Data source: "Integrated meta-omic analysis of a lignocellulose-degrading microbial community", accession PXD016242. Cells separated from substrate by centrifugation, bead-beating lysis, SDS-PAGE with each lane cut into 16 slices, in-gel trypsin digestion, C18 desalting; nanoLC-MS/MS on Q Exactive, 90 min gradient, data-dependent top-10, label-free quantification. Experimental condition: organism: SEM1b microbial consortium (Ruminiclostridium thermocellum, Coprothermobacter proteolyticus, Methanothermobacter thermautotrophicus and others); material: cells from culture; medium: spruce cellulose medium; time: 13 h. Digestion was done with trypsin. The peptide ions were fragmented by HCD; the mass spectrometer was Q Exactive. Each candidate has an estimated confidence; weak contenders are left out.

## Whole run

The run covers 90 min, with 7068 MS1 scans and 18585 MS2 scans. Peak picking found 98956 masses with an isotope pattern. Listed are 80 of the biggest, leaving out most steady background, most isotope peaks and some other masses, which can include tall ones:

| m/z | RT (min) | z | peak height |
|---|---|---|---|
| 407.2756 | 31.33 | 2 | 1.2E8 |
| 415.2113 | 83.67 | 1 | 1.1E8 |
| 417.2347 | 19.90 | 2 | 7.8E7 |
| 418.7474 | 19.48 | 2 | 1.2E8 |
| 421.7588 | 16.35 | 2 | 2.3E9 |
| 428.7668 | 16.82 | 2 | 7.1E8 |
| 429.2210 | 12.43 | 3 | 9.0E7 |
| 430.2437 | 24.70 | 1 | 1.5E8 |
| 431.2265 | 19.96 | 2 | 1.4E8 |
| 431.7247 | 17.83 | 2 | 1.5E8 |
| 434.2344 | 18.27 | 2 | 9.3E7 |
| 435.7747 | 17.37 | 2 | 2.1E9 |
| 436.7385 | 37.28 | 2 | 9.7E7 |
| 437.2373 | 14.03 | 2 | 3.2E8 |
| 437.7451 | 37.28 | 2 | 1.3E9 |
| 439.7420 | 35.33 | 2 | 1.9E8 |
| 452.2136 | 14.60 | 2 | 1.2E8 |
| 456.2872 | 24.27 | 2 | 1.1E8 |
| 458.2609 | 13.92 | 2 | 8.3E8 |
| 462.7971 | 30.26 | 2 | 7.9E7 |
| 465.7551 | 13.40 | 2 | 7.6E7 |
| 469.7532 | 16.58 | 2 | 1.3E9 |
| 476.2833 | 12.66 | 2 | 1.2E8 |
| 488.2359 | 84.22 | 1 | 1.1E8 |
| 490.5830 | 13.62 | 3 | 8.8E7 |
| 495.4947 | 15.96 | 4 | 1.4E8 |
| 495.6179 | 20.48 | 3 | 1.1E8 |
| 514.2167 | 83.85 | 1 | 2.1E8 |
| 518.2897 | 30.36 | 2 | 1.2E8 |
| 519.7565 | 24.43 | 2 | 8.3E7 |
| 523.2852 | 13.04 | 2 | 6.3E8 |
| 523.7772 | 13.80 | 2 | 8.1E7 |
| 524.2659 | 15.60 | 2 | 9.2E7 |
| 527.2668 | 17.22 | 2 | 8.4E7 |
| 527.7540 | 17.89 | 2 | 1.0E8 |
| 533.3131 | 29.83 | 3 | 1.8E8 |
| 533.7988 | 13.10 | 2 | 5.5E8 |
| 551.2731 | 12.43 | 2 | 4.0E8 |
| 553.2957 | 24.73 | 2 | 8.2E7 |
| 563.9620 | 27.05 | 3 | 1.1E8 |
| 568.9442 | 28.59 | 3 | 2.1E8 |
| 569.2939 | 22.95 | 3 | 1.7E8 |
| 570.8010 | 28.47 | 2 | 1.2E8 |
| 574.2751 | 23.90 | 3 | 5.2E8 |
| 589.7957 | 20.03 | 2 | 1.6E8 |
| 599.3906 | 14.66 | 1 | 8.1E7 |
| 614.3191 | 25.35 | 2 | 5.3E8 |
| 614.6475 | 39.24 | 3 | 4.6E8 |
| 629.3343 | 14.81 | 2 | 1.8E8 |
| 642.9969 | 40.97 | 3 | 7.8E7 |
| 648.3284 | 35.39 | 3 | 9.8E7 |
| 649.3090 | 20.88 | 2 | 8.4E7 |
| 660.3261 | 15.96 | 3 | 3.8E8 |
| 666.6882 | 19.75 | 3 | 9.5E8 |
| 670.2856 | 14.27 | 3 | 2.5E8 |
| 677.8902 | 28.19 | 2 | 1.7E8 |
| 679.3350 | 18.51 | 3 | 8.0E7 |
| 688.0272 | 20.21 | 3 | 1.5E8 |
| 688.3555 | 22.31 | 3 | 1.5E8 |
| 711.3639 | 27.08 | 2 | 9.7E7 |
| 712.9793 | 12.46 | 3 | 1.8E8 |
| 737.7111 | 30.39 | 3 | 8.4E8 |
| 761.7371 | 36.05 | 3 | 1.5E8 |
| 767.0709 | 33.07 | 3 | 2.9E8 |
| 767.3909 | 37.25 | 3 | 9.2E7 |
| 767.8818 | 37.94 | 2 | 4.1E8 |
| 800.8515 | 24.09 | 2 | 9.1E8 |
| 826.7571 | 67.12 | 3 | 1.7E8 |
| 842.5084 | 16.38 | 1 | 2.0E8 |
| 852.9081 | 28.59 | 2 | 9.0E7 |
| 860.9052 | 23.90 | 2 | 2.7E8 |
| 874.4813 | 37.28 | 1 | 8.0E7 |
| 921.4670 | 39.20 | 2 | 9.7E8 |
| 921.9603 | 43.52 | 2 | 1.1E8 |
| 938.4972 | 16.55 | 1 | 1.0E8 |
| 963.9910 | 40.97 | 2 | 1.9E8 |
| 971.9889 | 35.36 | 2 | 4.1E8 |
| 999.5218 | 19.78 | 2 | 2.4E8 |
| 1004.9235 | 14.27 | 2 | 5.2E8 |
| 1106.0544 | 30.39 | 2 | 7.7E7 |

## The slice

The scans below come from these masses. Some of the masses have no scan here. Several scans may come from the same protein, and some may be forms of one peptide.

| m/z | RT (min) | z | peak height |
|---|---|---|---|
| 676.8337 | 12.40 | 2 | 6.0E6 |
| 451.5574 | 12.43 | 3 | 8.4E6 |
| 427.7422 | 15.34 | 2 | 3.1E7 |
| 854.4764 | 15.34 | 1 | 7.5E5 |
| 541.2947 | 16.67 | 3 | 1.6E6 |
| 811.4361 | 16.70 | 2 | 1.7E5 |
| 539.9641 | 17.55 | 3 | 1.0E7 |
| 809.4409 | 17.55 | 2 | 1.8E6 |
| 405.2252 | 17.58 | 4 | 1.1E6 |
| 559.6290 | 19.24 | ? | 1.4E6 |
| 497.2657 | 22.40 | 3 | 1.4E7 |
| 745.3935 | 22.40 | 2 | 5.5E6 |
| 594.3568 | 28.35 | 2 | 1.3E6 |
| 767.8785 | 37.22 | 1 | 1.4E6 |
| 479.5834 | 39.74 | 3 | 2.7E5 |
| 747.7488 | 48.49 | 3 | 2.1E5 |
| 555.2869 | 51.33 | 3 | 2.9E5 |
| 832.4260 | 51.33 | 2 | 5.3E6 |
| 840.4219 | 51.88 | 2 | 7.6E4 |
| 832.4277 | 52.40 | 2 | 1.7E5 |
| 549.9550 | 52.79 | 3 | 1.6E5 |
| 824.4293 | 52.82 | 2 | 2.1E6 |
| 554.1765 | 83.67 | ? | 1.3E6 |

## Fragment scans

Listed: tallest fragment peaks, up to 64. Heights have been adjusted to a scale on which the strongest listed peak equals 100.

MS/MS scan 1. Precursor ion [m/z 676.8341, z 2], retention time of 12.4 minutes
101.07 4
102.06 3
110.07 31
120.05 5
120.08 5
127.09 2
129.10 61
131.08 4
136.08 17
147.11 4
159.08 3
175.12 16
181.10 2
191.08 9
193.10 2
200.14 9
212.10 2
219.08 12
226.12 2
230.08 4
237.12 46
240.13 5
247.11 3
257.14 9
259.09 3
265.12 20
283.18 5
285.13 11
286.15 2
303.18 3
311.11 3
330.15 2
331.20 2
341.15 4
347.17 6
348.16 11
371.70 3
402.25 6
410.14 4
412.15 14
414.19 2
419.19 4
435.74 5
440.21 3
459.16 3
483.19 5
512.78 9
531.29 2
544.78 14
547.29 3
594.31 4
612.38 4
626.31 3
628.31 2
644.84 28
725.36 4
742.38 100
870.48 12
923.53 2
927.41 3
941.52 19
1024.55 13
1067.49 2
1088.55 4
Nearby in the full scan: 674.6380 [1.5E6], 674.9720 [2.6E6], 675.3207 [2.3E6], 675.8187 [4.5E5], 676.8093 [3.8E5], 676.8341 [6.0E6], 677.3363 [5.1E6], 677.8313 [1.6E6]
Annotation: 175.12 y1+ +R; 303.18 y2+ +Q; 402.25 y3+ +V; 531.29 y4+ +E; 742.38 y6+ +PN; 371.70 y6++; 870.48 y7+ +K; 435.74 y7++; 941.52 y8+ +A; 1088.55 y9+ +M[+15.9949]; 544.78 y9++; 626.31 y10++ +Y; 265.12 b2+ +TY; 412.15 b3+ +M[+15.9949]; 483.19 b4+ +A; 286.15 y2-NH3+; 725.36 y6-NH3+; 1024.55 y9-CH4SO+; 512.78 y9-CH4SO++; 594.31 y10-CH4SO++; 247.11 b2-H2O+; 348.16 b3-CH4SO+; 419.19 b4-CH4SO+; 547.29 b5-CH4SO+; 237.12 a2+; 644.84 precursor-CH4SO++; 191.08 int. M[+15.9949]A-CO; 200.14 int. AK; 212.10 int. PN; 219.08 int. M[+15.9949]A; 311.11 int. YM[+15.9949]; 341.15 int. PNE; 347.17 int. M[+15.9949]AK; 440.21 int. PNEV; 101.07 Q immonium; 102.06 E immonium; 136.08 Y immonium
Call: TYM[+15.9949]AKPNEVQR [very strong, 99%]
Protein: Large ribosomal subunit protein uL13 (rplM, A3DGC5, Acetivibrio thermocellus)

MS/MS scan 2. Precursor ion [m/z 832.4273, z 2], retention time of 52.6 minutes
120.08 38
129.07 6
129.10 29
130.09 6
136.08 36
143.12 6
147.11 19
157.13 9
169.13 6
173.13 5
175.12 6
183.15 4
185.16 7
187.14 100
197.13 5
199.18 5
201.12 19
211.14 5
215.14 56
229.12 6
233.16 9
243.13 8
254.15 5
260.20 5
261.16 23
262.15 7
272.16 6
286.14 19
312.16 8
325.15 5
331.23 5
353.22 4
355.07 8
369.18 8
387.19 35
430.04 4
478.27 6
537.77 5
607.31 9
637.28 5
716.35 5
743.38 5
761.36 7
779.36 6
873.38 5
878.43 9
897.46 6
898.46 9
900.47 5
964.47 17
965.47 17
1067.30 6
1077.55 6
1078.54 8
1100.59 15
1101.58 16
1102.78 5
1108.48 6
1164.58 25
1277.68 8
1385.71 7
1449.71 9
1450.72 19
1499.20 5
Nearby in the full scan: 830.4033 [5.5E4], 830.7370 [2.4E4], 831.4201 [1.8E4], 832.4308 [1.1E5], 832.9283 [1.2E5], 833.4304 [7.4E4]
Annotation: 147.11 y1+ +K; 260.20 y2+ +L; 331.23 y3+ +A; 478.27 y4+ +M[+15.9949]; 607.31 y5+ +E; 964.47 y8+ +EEV; 1077.55 y9+ +L; 1164.58 y10+ +S; 1277.68 y11+ +I; 1449.71 y13+ +GD; 215.14 b2+ +TL; 272.16 b3+ +G; 387.19 b4+ +D; 129.10 y1-H2O+; 130.09 y1-NH3+; 900.47 y8-CH4SO+; 1100.59 y10-CH4SO+; 1385.71 y13-CH4SO+; 716.35 y13-H2O++; 197.13 b2-H2O+; 254.15 b3-H2O+; 369.18 b4-H2O+; 187.14 a2+; 173.13 int. IS-CO; 201.12 int. IS; 229.12 int. DI; 243.13 int. LE; 286.14 int. LGD; 965.47 y8+ M+1; 1078.54 y9+ M+1; 1101.58 y10-CH4SO+ M+1
Call: TLGDISLEEVEM[+15.9949]ALK [very strong, 99%]
Protein: Pyruvate:ferredoxin oxidoreductase and related 2-oxoacid:ferredoxin oxidoreductases, gamma subunit (porG, B5Y9E1, Coprothermobacter proteolyticus)

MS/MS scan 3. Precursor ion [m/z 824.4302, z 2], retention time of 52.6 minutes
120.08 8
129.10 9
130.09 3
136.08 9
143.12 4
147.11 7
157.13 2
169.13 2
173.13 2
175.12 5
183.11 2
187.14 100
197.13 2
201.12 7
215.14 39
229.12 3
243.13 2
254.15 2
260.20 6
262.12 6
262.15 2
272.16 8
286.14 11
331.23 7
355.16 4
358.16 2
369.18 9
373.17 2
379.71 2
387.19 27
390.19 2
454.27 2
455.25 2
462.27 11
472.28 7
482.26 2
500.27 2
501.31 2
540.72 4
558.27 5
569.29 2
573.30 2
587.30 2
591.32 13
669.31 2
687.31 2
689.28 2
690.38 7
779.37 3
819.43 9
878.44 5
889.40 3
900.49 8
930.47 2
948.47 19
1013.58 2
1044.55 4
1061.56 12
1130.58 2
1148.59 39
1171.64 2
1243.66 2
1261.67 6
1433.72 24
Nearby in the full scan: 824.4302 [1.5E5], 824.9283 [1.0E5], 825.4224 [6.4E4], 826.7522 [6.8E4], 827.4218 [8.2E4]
Relative to scan 2, this peptide measures about 15.99 Da lighter. The peaks in common include scan 2's b2+, b3+, b4+, y1+, y2+ and y3+. Shifted by that mass: scan 2's y4+ to 462.27, y5+ to 591.32, y8+ to 948.47, y9+ to 1061.56, y10+ to 1148.59.
Annotation: 147.11 y1+ +K; 260.20 y2+ +L; 331.23 y3+ +A; 462.27 y4+ +M; 591.32 y5+ +E; 690.38 y6+ +V; 819.43 y7+ +E; 948.47 y8+ +E; 1061.56 y9+ +L; 1148.59 y10+ +S; 1261.67 y11+ +I; 1433.72 y13+ +GD; 215.14 b2+ +TL; 272.16 b3+ +G; 387.19 b4+ +D; 500.27 b5+ +I; 587.30 b6+ +S; 129.10 y1-H2O+; 130.09 y1-NH3+; 573.30 y5-H2O+; 930.47 y8-H2O+; 1130.58 y10-H2O+; 1243.66 y11-H2O+; 197.13 b2-H2O+; 254.15 b3-H2O+; 369.18 b4-H2O+; 482.26 b5-H2O+; 569.29 b6-H2O+; 187.14 a2+; 472.28 a5+; 173.13 int. IS-CO; 183.11 int. IS-H2O; 201.12 int. IS; 229.12 int. DI; 243.13 int. LE; 286.14 int. LGD; 358.16 int. EEV; 373.17 int. GDIS
Call: TLGDISLEEVEMALK [very strong, 99%]
Protein: Pyruvate:ferredoxin oxidoreductase and related 2-oxoacid:ferredoxin oxidoreductases, gamma subunit (porG, B5Y9E1, Coprothermobacter proteolyticus)

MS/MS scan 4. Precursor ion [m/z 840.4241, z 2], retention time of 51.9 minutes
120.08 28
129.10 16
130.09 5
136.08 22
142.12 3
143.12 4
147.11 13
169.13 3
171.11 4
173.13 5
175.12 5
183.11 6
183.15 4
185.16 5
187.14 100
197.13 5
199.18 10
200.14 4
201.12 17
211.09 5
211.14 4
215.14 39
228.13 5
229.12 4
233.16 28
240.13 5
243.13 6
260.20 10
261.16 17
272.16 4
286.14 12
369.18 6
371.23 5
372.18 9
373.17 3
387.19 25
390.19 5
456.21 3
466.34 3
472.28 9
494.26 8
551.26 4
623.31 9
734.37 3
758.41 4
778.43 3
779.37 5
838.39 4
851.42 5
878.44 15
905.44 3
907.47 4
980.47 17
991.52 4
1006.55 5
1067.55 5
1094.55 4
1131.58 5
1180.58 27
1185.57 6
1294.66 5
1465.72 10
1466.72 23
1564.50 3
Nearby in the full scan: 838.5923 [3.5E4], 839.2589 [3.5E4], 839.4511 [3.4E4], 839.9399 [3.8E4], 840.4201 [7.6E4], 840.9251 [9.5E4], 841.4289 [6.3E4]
Compared with scan 3, the neutral mass is about 31.99 Da heavier. Recurring here: scan 3's b2+, b3+, b4+, y1+ and y2+. Moved by the same mass: that scan's y4+ to 494.26, y5+ to 623.31, y7+ to 851.42, y8+ to 980.47, y10+ to 1180.58.
Annotation: 147.11 y1+ +K; 260.20 y2+ +L; 494.26 y4+ +M[+31.9898]A; 623.31 y5+ +E; 851.42 y7+ +EV; 980.47 y8+ +E; 1180.58 y10+ +SL; 1465.72 y13+ +GDI; 215.14 b2+ +TL; 272.16 b3+ +G; 387.19 b4+ +D; 129.10 y1-H2O+; 130.09 y1-NH3+; 197.13 b2-H2O+; 369.18 b4-H2O+; 187.14 a2+; 143.12 int. LG-CO; 171.11 int. LG; 173.13 int. IS-CO; 183.11 int. IS-H2O; 201.12 int. IS; 229.12 int. DI; 243.13 int. LE; 286.14 int. LGD; 372.18 int. LEE; 373.17 int. GDIS
Call: TLGDISLEEVEM[+31.9898]ALK [strong, 90%]
Protein: Pyruvate:ferredoxin oxidoreductase and related 2-oxoacid:ferredoxin oxidoreductases, gamma subunit (porG, B5Y9E1, Coprothermobacter proteolyticus)

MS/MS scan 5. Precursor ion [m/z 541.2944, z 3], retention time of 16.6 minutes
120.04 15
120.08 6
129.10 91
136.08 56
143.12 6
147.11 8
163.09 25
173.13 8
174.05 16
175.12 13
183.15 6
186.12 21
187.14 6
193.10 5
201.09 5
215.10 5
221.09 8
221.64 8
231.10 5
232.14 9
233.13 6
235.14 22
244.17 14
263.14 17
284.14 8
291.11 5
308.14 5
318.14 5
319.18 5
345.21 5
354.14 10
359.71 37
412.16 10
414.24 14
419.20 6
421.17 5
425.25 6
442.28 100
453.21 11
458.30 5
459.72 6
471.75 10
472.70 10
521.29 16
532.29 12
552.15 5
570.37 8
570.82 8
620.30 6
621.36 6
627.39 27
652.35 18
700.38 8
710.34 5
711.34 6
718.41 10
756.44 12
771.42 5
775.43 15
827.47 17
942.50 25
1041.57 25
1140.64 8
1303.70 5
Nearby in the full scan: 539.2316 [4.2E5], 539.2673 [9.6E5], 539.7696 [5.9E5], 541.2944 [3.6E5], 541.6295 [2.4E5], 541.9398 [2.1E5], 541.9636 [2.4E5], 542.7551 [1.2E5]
Annotation: 175.12 y1+ +R; 232.14 y2+ +G; 442.28 y4+ +PL; 221.64 y4++; 570.37 y5+ +K; 627.39 y6+ +G; 756.44 y7+ +E; 827.47 y8+ +A; 414.24 y8++; 942.50 y9+ +D; 471.75 y9++; 1041.57 y10+ +V; 521.29 y10++; 1140.64 y11+ +V; 570.82 y11++; 1303.70 y12+ +Y; 652.35 y12++; 319.18 b2+ +KW[+3.9949]; 425.25 y4-NH3+; 186.12 int. GK; 201.09 int. AE; 215.10 int. VD; 235.14 int. YV-CO; 263.14 int. YV; 354.14 int. W[+3.9949]Y; 453.21 int. W[+3.9949]YV; 136.08 Y immonium
Call: KW[+3.9949]YVVDAEGKPLGR [strong, 90%]
Protein: Large ribosomal subunit protein uL13 (rplM, A3DGC5, Acetivibrio thermocellus)

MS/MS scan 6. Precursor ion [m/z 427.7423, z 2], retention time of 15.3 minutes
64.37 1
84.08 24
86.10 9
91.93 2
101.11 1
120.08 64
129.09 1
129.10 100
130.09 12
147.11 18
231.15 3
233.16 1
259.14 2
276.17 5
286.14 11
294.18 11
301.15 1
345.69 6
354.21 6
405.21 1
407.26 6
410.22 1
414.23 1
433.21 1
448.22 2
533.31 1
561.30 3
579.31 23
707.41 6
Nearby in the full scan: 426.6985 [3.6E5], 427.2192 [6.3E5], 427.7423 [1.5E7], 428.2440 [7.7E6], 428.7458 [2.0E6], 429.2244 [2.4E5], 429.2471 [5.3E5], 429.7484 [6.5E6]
Annotation: 147.11 y1+ +K; 294.18 y2+ +F; 407.26 y3+ +L; 579.31 y5+ +GD; 707.41 y6+ +K; 354.21 y6++; 276.17 b2+ +FK; 448.22 b4+ +GD; 561.30 b5+ +L; 129.10 y1-H2O+; 130.09 y1-NH3+; 345.69 y6-NH3++; 259.14 b2-NH3+; 533.31 a5+; 286.14 int. GDL; 301.15 int. KGD; 414.23 int. KGDL; 433.21 int. GDLF; 84.08 K-NH3 immonium; 86.10 L/I immonium; 101.11 K immonium; 120.08 F immonium
Call: FKGDLFK [very strong, 99%]
Protein: Pyruvate:ferredoxin oxidoreductase and related 2-oxoacid:ferredoxin oxidoreductases, gamma subunit (porG, B5Y9E1, Coprothermobacter proteolyticus)

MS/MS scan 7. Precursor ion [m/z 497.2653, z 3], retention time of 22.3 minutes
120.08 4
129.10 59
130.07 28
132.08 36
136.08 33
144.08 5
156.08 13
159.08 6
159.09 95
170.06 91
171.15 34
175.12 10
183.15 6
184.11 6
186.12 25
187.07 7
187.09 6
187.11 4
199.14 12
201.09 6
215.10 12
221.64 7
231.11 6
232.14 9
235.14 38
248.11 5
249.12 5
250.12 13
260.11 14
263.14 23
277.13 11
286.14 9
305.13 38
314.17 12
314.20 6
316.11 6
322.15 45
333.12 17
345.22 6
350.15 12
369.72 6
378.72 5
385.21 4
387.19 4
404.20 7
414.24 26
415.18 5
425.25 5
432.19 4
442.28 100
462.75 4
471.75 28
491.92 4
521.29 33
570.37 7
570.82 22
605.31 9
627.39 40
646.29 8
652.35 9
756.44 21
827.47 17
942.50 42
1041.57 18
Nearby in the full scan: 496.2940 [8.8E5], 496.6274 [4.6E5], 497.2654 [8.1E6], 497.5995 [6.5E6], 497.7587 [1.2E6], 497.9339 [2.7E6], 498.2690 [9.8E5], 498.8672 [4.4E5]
Relative to scan 5, the neutral mass is about 132.09 Da lighter. Recurring here: that scan's y8+, y8++, y9+, y9++, y10+, y10++, y11++ and y12++.
Annotation: 175.12 y1+ +R; 232.14 y2+ +G; 345.22 y3+ +L; 442.28 y4+ +P; 221.64 y4++; 570.37 y5+ +K; 627.39 y6+ +G; 314.20 y6++; 756.44 y7+ +E; 378.72 y7++; 827.47 y8+ +A; 414.24 y8++; 942.50 y9+ +D; 471.75 y9++; 1041.57 y10+ +V; 521.29 y10++; 570.82 y11++ +V; 652.35 y12++ +Y; 350.15 b2+ +WY; 425.25 y4-NH3+; 369.72 y7-H2O++; 462.75 y9-H2O++; 322.15 a2+; 159.08 int. DA-CO; 171.15 int. VV-CO; 186.12 int. GK; 187.07 int. DA; 187.11 int. VD-CO; 199.14 int. VV; 201.09 int. AE; 215.10 int. VD; 235.14 int. YV-CO; 263.14 int. YV; 286.14 int. VDA; 314.17 int. VVD; 316.11 int. DAE; 385.21 int. VVDA; 415.18 int. VDAE; 136.08 Y immonium; 159.09 W immonium
Call: WYVVDAEGKPLGR [very strong, 99%]
Protein: Large ribosomal subunit protein uL13 (rplM, A3DGC5, Acetivibrio thermocellus)

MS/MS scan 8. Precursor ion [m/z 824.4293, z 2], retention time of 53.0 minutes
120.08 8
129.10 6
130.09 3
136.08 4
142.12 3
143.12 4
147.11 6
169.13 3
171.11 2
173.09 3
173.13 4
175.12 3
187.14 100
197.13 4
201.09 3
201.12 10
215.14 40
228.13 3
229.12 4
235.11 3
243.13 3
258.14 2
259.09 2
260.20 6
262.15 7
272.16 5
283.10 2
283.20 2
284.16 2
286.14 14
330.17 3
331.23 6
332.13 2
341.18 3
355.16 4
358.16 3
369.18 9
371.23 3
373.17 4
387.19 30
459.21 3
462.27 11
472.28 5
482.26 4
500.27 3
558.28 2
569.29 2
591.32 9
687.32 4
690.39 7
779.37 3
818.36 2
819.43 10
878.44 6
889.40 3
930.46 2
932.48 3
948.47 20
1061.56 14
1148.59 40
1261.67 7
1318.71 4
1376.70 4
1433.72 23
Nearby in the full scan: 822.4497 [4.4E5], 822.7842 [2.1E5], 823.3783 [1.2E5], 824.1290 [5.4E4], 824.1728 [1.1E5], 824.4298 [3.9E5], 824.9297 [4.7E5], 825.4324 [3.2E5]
The same precursor as scan 3 and at about the same time. Recurring here: that scan's y5+, y6+, y7+, y8+, y9+, y10+, y11+ and y13+.
Annotation: 147.11 y1+ +K; 260.20 y2+ +L; 331.23 y3+ +A; 462.27 y4+ +M; 591.32 y5+ +E; 690.39 y6+ +V; 819.43 y7+ +E; 948.47 y8+ +E; 1061.56 y9+ +L; 1148.59 y10+ +S; 1261.67 y11+ +I; 1376.70 y12+ +D; 1433.72 y13+ +G; 215.14 b2+ +TL; 272.16 b3+ +G; 387.19 b4+ +D; 500.27 b5+ +I; 129.10 y1-H2O+; 130.09 y1-NH3+; 930.46 y8-H2O+; 197.13 b2-H2O+; 369.18 b4-H2O+; 482.26 b5-H2O+; 569.29 b6-H2O+; 187.14 a2+; 472.28 a5+; 143.12 int. LG-CO; 171.11 int. LG; 173.13 int. IS-CO; 201.12 int. IS; 229.12 int. DI; 243.13 int. LE; 259.09 int. EE; 286.14 int. LGD; 330.17 int. SLE; 332.13 int. EMA; 358.16 int. EEV; 373.17 int. GDIS; 459.21 int. SLEE
Call: TLGDISLEEVEMALK [very strong, 99%]
Protein: Pyruvate:ferredoxin oxidoreductase and related 2-oxoacid:ferredoxin oxidoreductases, gamma subunit (porG, B5Y9E1, Coprothermobacter proteolyticus)

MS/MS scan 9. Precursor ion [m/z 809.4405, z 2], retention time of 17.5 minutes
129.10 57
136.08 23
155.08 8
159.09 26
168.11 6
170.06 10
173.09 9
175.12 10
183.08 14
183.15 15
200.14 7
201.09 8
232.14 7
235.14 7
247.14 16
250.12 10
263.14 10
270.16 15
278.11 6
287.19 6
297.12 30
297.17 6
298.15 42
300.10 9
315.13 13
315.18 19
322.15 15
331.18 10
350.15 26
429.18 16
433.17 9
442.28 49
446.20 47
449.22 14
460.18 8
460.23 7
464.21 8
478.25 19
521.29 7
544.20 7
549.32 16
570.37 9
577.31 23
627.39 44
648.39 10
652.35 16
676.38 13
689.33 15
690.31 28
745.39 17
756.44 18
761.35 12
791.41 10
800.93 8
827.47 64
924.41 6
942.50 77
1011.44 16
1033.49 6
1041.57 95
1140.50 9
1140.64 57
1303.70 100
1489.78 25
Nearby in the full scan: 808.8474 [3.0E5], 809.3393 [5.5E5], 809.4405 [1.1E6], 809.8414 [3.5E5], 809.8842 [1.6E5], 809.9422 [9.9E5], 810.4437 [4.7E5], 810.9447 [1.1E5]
Compared with scan 5, the neutral mass is about 3.99 Da lighter. The peaks in common include scan 5's y7+, y8+, y9+, y10+, y10++, y11+, y12+ and y12++. Shifted by that mass: that scan's b2+ to 315.18.
Annotation: 175.12 y1+ +R; 232.14 y2+ +G; 442.28 y4+ +PL; 570.37 y5+ +K; 627.39 y6+ +G; 756.44 y7+ +E; 827.47 y8+ +A; 942.50 y9+ +D; 1041.57 y10+ +V; 521.29 y10++; 1140.64 y11+ +V; 1303.70 y12+ +Y; 652.35 y12++; 1489.78 y13+ +W; 745.39 y13++; 315.18 b2+ +KW; 478.25 b3+ +Y; 577.31 b4+ +V; 676.38 b5+ +V; 791.41 b6+ +D; 297.17 b2-H2O+; 298.15 b2-NH3+; 460.23 b3-H2O+; 287.19 a2+; 549.32 a4+; 648.39 a5+; 800.93 precursor-NH3++; 173.09 int. AE-CO; 183.08 int. AE-H2O; 201.09 int. AE; 235.14 int. YV-CO; 263.14 int. YV; 322.15 int. WY-CO; 350.15 int. WY; 449.22 int. WYV; 136.08 Y immonium; 159.09 W immonium
Call: KWYVVDAEGKPLGR [very strong, 99%]
Protein: Large ribosomal subunit protein uL13 (rplM, A3DGC5, Acetivibrio thermocellus)

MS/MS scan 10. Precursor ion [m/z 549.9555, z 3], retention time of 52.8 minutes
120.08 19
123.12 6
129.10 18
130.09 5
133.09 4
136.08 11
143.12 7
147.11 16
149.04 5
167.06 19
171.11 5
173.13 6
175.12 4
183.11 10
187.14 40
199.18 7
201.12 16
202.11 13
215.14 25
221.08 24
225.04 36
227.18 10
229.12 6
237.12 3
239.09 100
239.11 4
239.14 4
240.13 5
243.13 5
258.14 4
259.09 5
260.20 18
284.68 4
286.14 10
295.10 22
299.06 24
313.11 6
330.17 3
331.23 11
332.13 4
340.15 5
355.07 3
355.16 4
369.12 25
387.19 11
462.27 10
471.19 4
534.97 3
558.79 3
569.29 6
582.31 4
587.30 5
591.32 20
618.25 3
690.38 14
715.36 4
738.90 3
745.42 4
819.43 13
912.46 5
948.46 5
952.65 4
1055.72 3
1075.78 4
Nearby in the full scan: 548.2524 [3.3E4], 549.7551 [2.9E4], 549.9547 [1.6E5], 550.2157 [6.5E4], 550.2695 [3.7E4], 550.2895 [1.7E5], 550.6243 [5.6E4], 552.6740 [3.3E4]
Same neutral mass as scan 8, at another charge and at about the same time. Shared peaks include scan 8's y1+, y2+, y3+, y4+, y5+, y6+, y7+ and y8+.
Annotation: 147.11 y1+ +K; 260.20 y2+ +L; 331.23 y3+ +A; 462.27 y4+ +M; 591.32 y5+ +E; 690.38 y6+ +V; 819.43 y7+ +E; 948.46 y8+ +E; 215.14 b2+ +TL; 387.19 b4+ +GD; 587.30 b6+ +IS; 129.10 y1-H2O+; 130.09 y1-NH3+; 569.29 b6-H2O+; 187.14 a2+; 286.14 int. LGD; 330.17 int. SLE; 332.13 int. EMA
Call: TLGDISLEEVEMALK [very strong, 99%]
Protein: Pyruvate:ferredoxin oxidoreductase and related 2-oxoacid:ferredoxin oxidoreductases, gamma subunit (porG, B5Y9E1, Coprothermobacter proteolyticus)

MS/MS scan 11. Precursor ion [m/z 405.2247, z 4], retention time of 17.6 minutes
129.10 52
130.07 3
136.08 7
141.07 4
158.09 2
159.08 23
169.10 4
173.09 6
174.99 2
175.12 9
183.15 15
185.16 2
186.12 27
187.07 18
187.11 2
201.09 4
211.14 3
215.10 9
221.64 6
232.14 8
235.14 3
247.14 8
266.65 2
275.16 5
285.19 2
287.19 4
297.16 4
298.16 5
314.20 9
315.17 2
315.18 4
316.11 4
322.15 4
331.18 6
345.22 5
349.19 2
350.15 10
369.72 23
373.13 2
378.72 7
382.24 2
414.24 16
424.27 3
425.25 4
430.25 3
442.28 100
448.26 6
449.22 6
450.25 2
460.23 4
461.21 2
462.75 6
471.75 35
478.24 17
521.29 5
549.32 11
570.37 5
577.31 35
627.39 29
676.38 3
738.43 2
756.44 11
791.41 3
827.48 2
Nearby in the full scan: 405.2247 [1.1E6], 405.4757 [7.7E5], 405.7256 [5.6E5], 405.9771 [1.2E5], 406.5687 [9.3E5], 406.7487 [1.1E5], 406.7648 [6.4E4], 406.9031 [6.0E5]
The same neutral mass as scan 9, at another charge and at about the same time. Recurring here: scan 9's y1+, y2+, y4+, y5+, y6+, y7+, y8+ and y10++.
Annotation: 175.12 y1+ +R; 232.14 y2+ +G; 345.22 y3+ +L; 442.28 y4+ +P; 221.64 y4++; 570.37 y5+ +K; 627.39 y6+ +G; 314.20 y6++; 756.44 y7+ +E; 378.72 y7++; 827.48 y8+ +A; 414.24 y8++; 471.75 y9++ +D; 521.29 y10++ +V; 315.18 b2+ +KW; 158.09 b2++; 478.24 b3+ +Y; 577.31 b4+ +V; 676.38 b5+ +V; 791.41 b6+ +D; 424.27 y4-H2O+; 425.25 y4-NH3+; 738.43 y7-H2O+; 369.72 y7-H2O++; 462.75 y9-H2O++; 298.16 b2-NH3+; 460.23 b3-H2O+; 287.19 a2+; 450.25 a3+; 549.32 a4+; 159.08 int. DA-CO; 173.09 int. AE-CO; 183.15 int. PL-CO; 186.12 int. GK; 187.07 int. DA; 187.11 int. VD-CO; 201.09 int. AE; 211.14 int. PL; 215.10 int. VD; 297.16 int. EGK-H2O; 315.17 int. EGK; 316.11 int. DAE; 322.15 int. WY-CO; 350.15 int. WY; 373.13 int. DAEG; 449.22 int. WYV; 136.08 Y immonium
Call: KWYVVDAEGKPLGR [very strong, 99%]
Protein: Large ribosomal subunit protein uL13 (rplM, A3DGC5, Acetivibrio thermocellus)

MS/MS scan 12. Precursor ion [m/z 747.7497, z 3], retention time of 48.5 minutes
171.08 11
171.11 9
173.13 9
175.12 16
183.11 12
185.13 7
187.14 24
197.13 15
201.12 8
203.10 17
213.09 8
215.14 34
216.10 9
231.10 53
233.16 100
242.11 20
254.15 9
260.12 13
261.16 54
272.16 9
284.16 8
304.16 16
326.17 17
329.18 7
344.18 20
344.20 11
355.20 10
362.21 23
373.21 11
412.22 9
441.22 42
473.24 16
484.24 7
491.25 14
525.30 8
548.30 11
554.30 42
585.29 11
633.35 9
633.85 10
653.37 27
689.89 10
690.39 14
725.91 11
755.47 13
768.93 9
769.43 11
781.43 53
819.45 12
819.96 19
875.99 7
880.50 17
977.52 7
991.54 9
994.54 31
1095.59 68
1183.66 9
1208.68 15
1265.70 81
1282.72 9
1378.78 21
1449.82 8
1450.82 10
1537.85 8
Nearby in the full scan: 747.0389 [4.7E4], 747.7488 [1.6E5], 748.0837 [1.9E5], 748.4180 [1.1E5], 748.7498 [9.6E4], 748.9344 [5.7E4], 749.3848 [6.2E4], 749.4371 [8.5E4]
Annotation: 175.12 y1+ +R; 304.16 y2+ +E; 441.22 y3+ +H; 554.30 y4+ +L; 653.37 y5+ +V; 781.43 y6+ +Q; 880.50 y7+ +V; 994.54 y8+ +N; 1095.59 y9+ +T; 548.30 y9++; 1208.68 y10+ +L; 1265.70 y11+ +G; 633.35 y11++; 1378.78 y12+ +L; 689.89 y12++; 1449.82 y13+ +A; 768.93 y14++ +S; 819.45 y15++ +T; 875.99 y16++ +I; 261.16 b2+ +FL; 362.21 b3+ +T; 491.25 b4+ +E; 977.52 y8-NH3+; 344.20 b3-H2O+; 473.24 b4-H2O+; 233.16 a2+; 171.11 int. LG; 185.13 int. AL; 187.14 int. LT-CO; 197.13 int. LT-H2O; 203.10 int. TE-CO; 213.09 int. TE-H2O; 215.14 int. LT; 216.10 int. TN; 231.10 int. TE; 242.11 int. TSA-H2O; 254.15 int. SAL-H2O; 260.12 int. TSA; 272.16 int. SAL; 326.17 int. LTE-H2O; 329.18 int. LTN; 344.18 int. LTE; 373.21 int. ITSA; 633.85 y11++ M+1; 690.39 y12++ M+1; 769.43 y14++ M+1; 819.96 y15++ M+1; 1450.82 y13+ M+1
Call: FLTEITSALGLTNVQVLHER [very strong, 99%]
Protein: Ribosomal RNA small subunit methyltransferase G (gidB, B5Y9K8, Coprothermobacter proteolyticus)

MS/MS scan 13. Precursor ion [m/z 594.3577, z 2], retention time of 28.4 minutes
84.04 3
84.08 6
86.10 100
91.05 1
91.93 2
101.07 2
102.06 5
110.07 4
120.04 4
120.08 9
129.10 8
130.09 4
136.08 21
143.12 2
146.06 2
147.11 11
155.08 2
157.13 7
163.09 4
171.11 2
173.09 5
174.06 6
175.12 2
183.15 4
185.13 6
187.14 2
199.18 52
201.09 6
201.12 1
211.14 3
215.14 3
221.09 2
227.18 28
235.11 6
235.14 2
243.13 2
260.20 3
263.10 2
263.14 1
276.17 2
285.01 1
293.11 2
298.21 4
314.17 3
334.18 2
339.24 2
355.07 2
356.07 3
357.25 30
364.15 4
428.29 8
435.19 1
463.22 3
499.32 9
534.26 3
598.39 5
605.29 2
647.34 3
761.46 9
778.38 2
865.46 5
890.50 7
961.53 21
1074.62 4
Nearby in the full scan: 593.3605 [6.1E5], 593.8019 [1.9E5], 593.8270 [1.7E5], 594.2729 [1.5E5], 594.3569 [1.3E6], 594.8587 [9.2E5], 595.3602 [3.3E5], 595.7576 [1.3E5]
Annotation: 147.11 y1+ +K; 260.20 y2+ +L; 357.25 y3+ +P; 428.29 y4+ +A; 499.32 y5+ +A; 598.39 y6+ +V; 761.46 y7+ +Y; 890.50 y8+ +E; 961.53 y9+ +A; 1074.62 y10+ +L; 227.18 b2+ +IL; 298.21 b3+ +A; 129.10 y1-H2O+; 130.09 y1-NH3+; 339.24 y3-H2O+; 199.18 a2+; 143.12 int. VA-CO; 157.13 int. LA-CO; 171.11 int. VA; 173.09 int. AE-CO; 183.15 int. PL-CO; 185.13 int. LA; 201.09 int. AE; 211.14 int. PL; 235.14 int. YV-CO; 263.14 int. YV; 293.11 int. EY; 314.17 int. LAE; 334.18 int. YVA; 364.15 int. AEY; 463.22 int. AEYV; 84.04 E-H2O immonium; 84.08 K-NH3 immonium; 86.10 L/I immonium; 102.06 E immonium; 136.08 Y immonium
Call: ILAEYVAAPLK [very strong, 99%]
Protein: Ribosomal RNA small subunit methyltransferase G (gidB, B5Y9K8, Coprothermobacter proteolyticus)

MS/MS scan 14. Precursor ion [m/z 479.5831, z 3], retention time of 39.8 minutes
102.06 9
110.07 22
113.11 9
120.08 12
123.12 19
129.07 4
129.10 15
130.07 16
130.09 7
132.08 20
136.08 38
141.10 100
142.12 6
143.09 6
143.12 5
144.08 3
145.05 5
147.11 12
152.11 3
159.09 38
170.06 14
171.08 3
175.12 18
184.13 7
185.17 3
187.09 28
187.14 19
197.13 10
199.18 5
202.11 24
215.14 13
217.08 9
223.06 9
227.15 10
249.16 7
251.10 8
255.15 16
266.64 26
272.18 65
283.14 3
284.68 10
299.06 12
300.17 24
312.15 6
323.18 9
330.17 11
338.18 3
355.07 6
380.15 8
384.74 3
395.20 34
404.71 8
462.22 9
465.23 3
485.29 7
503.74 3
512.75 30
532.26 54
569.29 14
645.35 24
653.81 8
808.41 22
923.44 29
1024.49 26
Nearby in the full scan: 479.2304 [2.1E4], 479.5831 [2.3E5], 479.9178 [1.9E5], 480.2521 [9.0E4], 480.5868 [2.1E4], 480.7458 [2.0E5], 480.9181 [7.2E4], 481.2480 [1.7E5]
Annotation: 175.12 y1+ +R; 338.18 y2+ +Y; 395.20 y3+ +G; 532.26 y4+ +H; 266.64 y4++; 645.35 y5+ +L; 323.18 y5++; 808.41 y6+ +Y; 404.71 y6++; 923.44 y7+ +D; 462.22 y7++; 1024.49 y8+ +T; 512.75 y8++; 569.29 y9++ +L; 300.17 b2+ +LW; 503.74 y8-H2O++; 653.81 y10-NH3++; 272.18 a2+; 187.14 int. LT-CO; 197.13 int. LT-H2O; 215.14 int. LT; 217.08 int. TD; 312.15 int. LTD-H2O; 330.17 int. LTD; 380.15 int. TDY; 110.07 H immonium; 136.08 Y immonium; 159.09 W immonium
Call: LWLTDYLHGYR [very strong, 98%]
Protein: Ribosomal RNA small subunit methyltransferase G (gidB, B5Y9K8, Coprothermobacter proteolyticus)

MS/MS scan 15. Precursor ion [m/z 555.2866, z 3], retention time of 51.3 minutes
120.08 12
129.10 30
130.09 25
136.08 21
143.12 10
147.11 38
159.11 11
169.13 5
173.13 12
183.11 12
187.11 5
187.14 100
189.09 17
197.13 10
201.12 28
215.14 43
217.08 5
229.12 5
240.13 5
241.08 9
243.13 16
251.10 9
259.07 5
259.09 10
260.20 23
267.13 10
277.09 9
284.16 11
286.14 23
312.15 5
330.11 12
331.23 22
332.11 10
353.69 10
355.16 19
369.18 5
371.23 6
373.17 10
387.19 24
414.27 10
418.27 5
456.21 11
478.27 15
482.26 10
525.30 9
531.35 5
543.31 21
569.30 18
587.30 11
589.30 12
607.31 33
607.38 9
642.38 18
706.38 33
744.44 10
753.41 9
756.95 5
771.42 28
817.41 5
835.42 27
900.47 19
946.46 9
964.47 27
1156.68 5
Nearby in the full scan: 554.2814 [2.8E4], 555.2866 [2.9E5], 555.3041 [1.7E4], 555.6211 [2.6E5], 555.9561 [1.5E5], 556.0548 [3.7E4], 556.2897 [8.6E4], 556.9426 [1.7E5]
The same neutral mass as scan 2, at another charge. Recurring here: scan 2's b2+, b4+, y1+, y2+, y3+, y4+, y5+ and y8+.
Annotation: 147.11 y1+ +K; 260.20 y2+ +L; 331.23 y3+ +A; 478.27 y4+ +M[+15.9949]; 607.31 y5+ +E; 706.38 y6+ +V; 353.69 y6++; 835.42 y7+ +E; 964.47 y8+ +E; 215.14 b2+ +TL; 387.19 b4+ +GD; 587.30 b6+ +IS; 129.10 y1-H2O+; 130.09 y1-NH3+; 414.27 y4-CH4SO+; 543.31 y5-CH4SO+; 589.30 y5-H2O+; 642.38 y6-CH4SO+; 771.42 y7-CH4SO+; 817.41 y7-H2O+; 900.47 y8-CH4SO+; 946.46 y8-H2O+; 197.13 b2-H2O+; 369.18 b4-H2O+; 482.26 b5-H2O+; 569.30 b6-H2O+; 187.14 a2+; 173.13 int. IS-CO; 183.11 int. IS-H2O; 201.12 int. IS; 229.12 int. DI; 241.08 int. EE-H2O; 243.13 int. LE; 259.07 int. EM[+15.9949]-H2O; 259.09 int. EE; 277.09 int. EM[+15.9949]; 286.14 int. LGD; 373.17 int. GDIS
Call: TLGDISLEEVEM[+15.9949]ALK [very strong, 99%]
Protein: Pyruvate:ferredoxin oxidoreductase and related 2-oxoacid:ferredoxin oxidoreductases, gamma subunit (porG, B5Y9E1, Coprothermobacter proteolyticus)

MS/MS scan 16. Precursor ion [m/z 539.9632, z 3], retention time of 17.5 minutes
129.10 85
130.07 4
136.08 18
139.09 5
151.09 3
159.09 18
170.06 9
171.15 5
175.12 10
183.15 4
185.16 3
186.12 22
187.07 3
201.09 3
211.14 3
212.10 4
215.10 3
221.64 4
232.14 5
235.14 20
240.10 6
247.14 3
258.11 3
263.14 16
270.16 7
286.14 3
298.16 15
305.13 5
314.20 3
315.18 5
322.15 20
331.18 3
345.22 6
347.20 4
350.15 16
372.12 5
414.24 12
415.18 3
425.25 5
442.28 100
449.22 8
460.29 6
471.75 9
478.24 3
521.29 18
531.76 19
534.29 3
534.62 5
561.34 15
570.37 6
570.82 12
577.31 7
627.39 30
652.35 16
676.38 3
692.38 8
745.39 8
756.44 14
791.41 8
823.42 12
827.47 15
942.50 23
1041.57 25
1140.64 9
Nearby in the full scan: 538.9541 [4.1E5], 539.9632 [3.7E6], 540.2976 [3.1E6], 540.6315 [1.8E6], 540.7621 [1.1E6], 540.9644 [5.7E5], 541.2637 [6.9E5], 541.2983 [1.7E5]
Same neutral mass as scan 9, at another charge and at about the same time. Shared peaks include that scan's y7+, y8+, y9+, y10+, y10++, y11+, y12++ and y13++.
Annotation: 175.12 y1+ +R; 232.14 y2+ +G; 345.22 y3+ +L; 442.28 y4+ +P; 221.64 y4++; 570.37 y5+ +K; 627.39 y6+ +G; 314.20 y6++; 756.44 y7+ +E; 827.47 y8+ +A; 414.24 y8++; 942.50 y9+ +D; 471.75 y9++; 1041.57 y10+ +V; 521.29 y10++; 1140.64 y11+ +V; 570.82 y11++; 652.35 y12++ +Y; 745.39 y13++ +W; 315.18 b2+ +KW; 478.24 b3+ +Y; 577.31 b4+ +V; 676.38 b5+ +V; 791.41 b6+ +D; 425.25 y4-NH3+; 298.16 b2-NH3+; 534.29 precursor-NH3+++; 183.15 int. PL-CO; 186.12 int. GK; 187.07 int. DA; 201.09 int. AE; 211.14 int. PL; 215.10 int. VD; 235.14 int. YV-CO; 240.10 int. AEG-H2O; 258.11 int. AEG; 263.14 int. YV; 286.14 int. VDA; 322.15 int. WY-CO; 350.15 int. WY; 415.18 int. VDAE; 449.22 int. WYV; 136.08 Y immonium; 159.09 W immonium; 534.62 precursor-NH3+++ M+1
Call: KWYVVDAEGKPLGR [very strong, 99%]
Protein: Large ribosomal subunit protein uL13 (rplM, A3DGC5, Acetivibrio thermocellus)

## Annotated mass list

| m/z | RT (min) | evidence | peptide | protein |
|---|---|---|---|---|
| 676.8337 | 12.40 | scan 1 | TYM[+15.9949]AKPNEVQR | rplM |
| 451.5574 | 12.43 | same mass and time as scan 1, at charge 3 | TYM[+15.9949]AKPNEVQR | rplM |
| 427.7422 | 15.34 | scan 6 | FKGDLFK | porG |
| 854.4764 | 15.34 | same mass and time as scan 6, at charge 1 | FKGDLFK | porG |
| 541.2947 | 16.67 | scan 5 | KW[+3.9949]YVVDAEGKPLGR | rplM |
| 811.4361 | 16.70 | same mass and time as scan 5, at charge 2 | KW[+3.9949]YVVDAEGKPLGR | rplM |
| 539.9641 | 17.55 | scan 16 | KWYVVDAEGKPLGR | rplM |
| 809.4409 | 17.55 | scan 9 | KWYVVDAEGKPLGR | rplM |
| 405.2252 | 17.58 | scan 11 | KWYVVDAEGKPLGR | rplM |
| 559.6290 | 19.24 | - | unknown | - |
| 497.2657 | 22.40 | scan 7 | WYVVDAEGKPLGR | rplM |
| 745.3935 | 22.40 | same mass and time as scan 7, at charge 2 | WYVVDAEGKPLGR | rplM |
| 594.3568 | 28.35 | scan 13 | ILAEYVAAPLK | gidB |
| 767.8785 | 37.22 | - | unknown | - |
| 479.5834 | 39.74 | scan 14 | LWLTDYLHGYR | gidB |
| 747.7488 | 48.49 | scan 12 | FLTEITSALGLTNVQVLHER | gidB |
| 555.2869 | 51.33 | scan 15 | TLGDISLEEVEM[+15.9949]ALK | porG |
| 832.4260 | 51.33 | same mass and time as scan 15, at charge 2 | TLGDISLEEVEM[+15.9949]ALK | porG |
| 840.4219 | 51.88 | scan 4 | TLGDISLEEVEM[+31.9898]ALK | porG |
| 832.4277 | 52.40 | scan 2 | TLGDISLEEVEM[+15.9949]ALK | porG |
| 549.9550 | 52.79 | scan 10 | TLGDISLEEVEMALK | porG |
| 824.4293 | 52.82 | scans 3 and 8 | TLGDISLEEVEMALK | porG |
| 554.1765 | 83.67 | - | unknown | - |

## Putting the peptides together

- Scans 1, 5, 7, 9, 11 and 16: 3 peptides of Large ribosomal subunit protein uL13 (rplM, A3DGC5, Acetivibrio thermocellus). These scans cover residues 4-28 of its 145 residues.
- Scans 2, 3, 4, 6, 8, 10 and 15: 2 peptides of Pyruvate:ferredoxin oxidoreductase and related 2-oxoacid:ferredoxin oxidoreductases, gamma subunit (porG, B5Y9E1, Coprothermobacter proteolyticus). These scans cover residues 139-153 and 156-162 of its 177 residues.
- Scans 12, 13 and 14: 3 peptides of Ribosomal RNA small subunit methyltransferase G (gidB, B5Y9K8, Coprothermobacter proteolyticus). These scans cover residues 14-24, 85-104 and 129-139 of its 210 residues.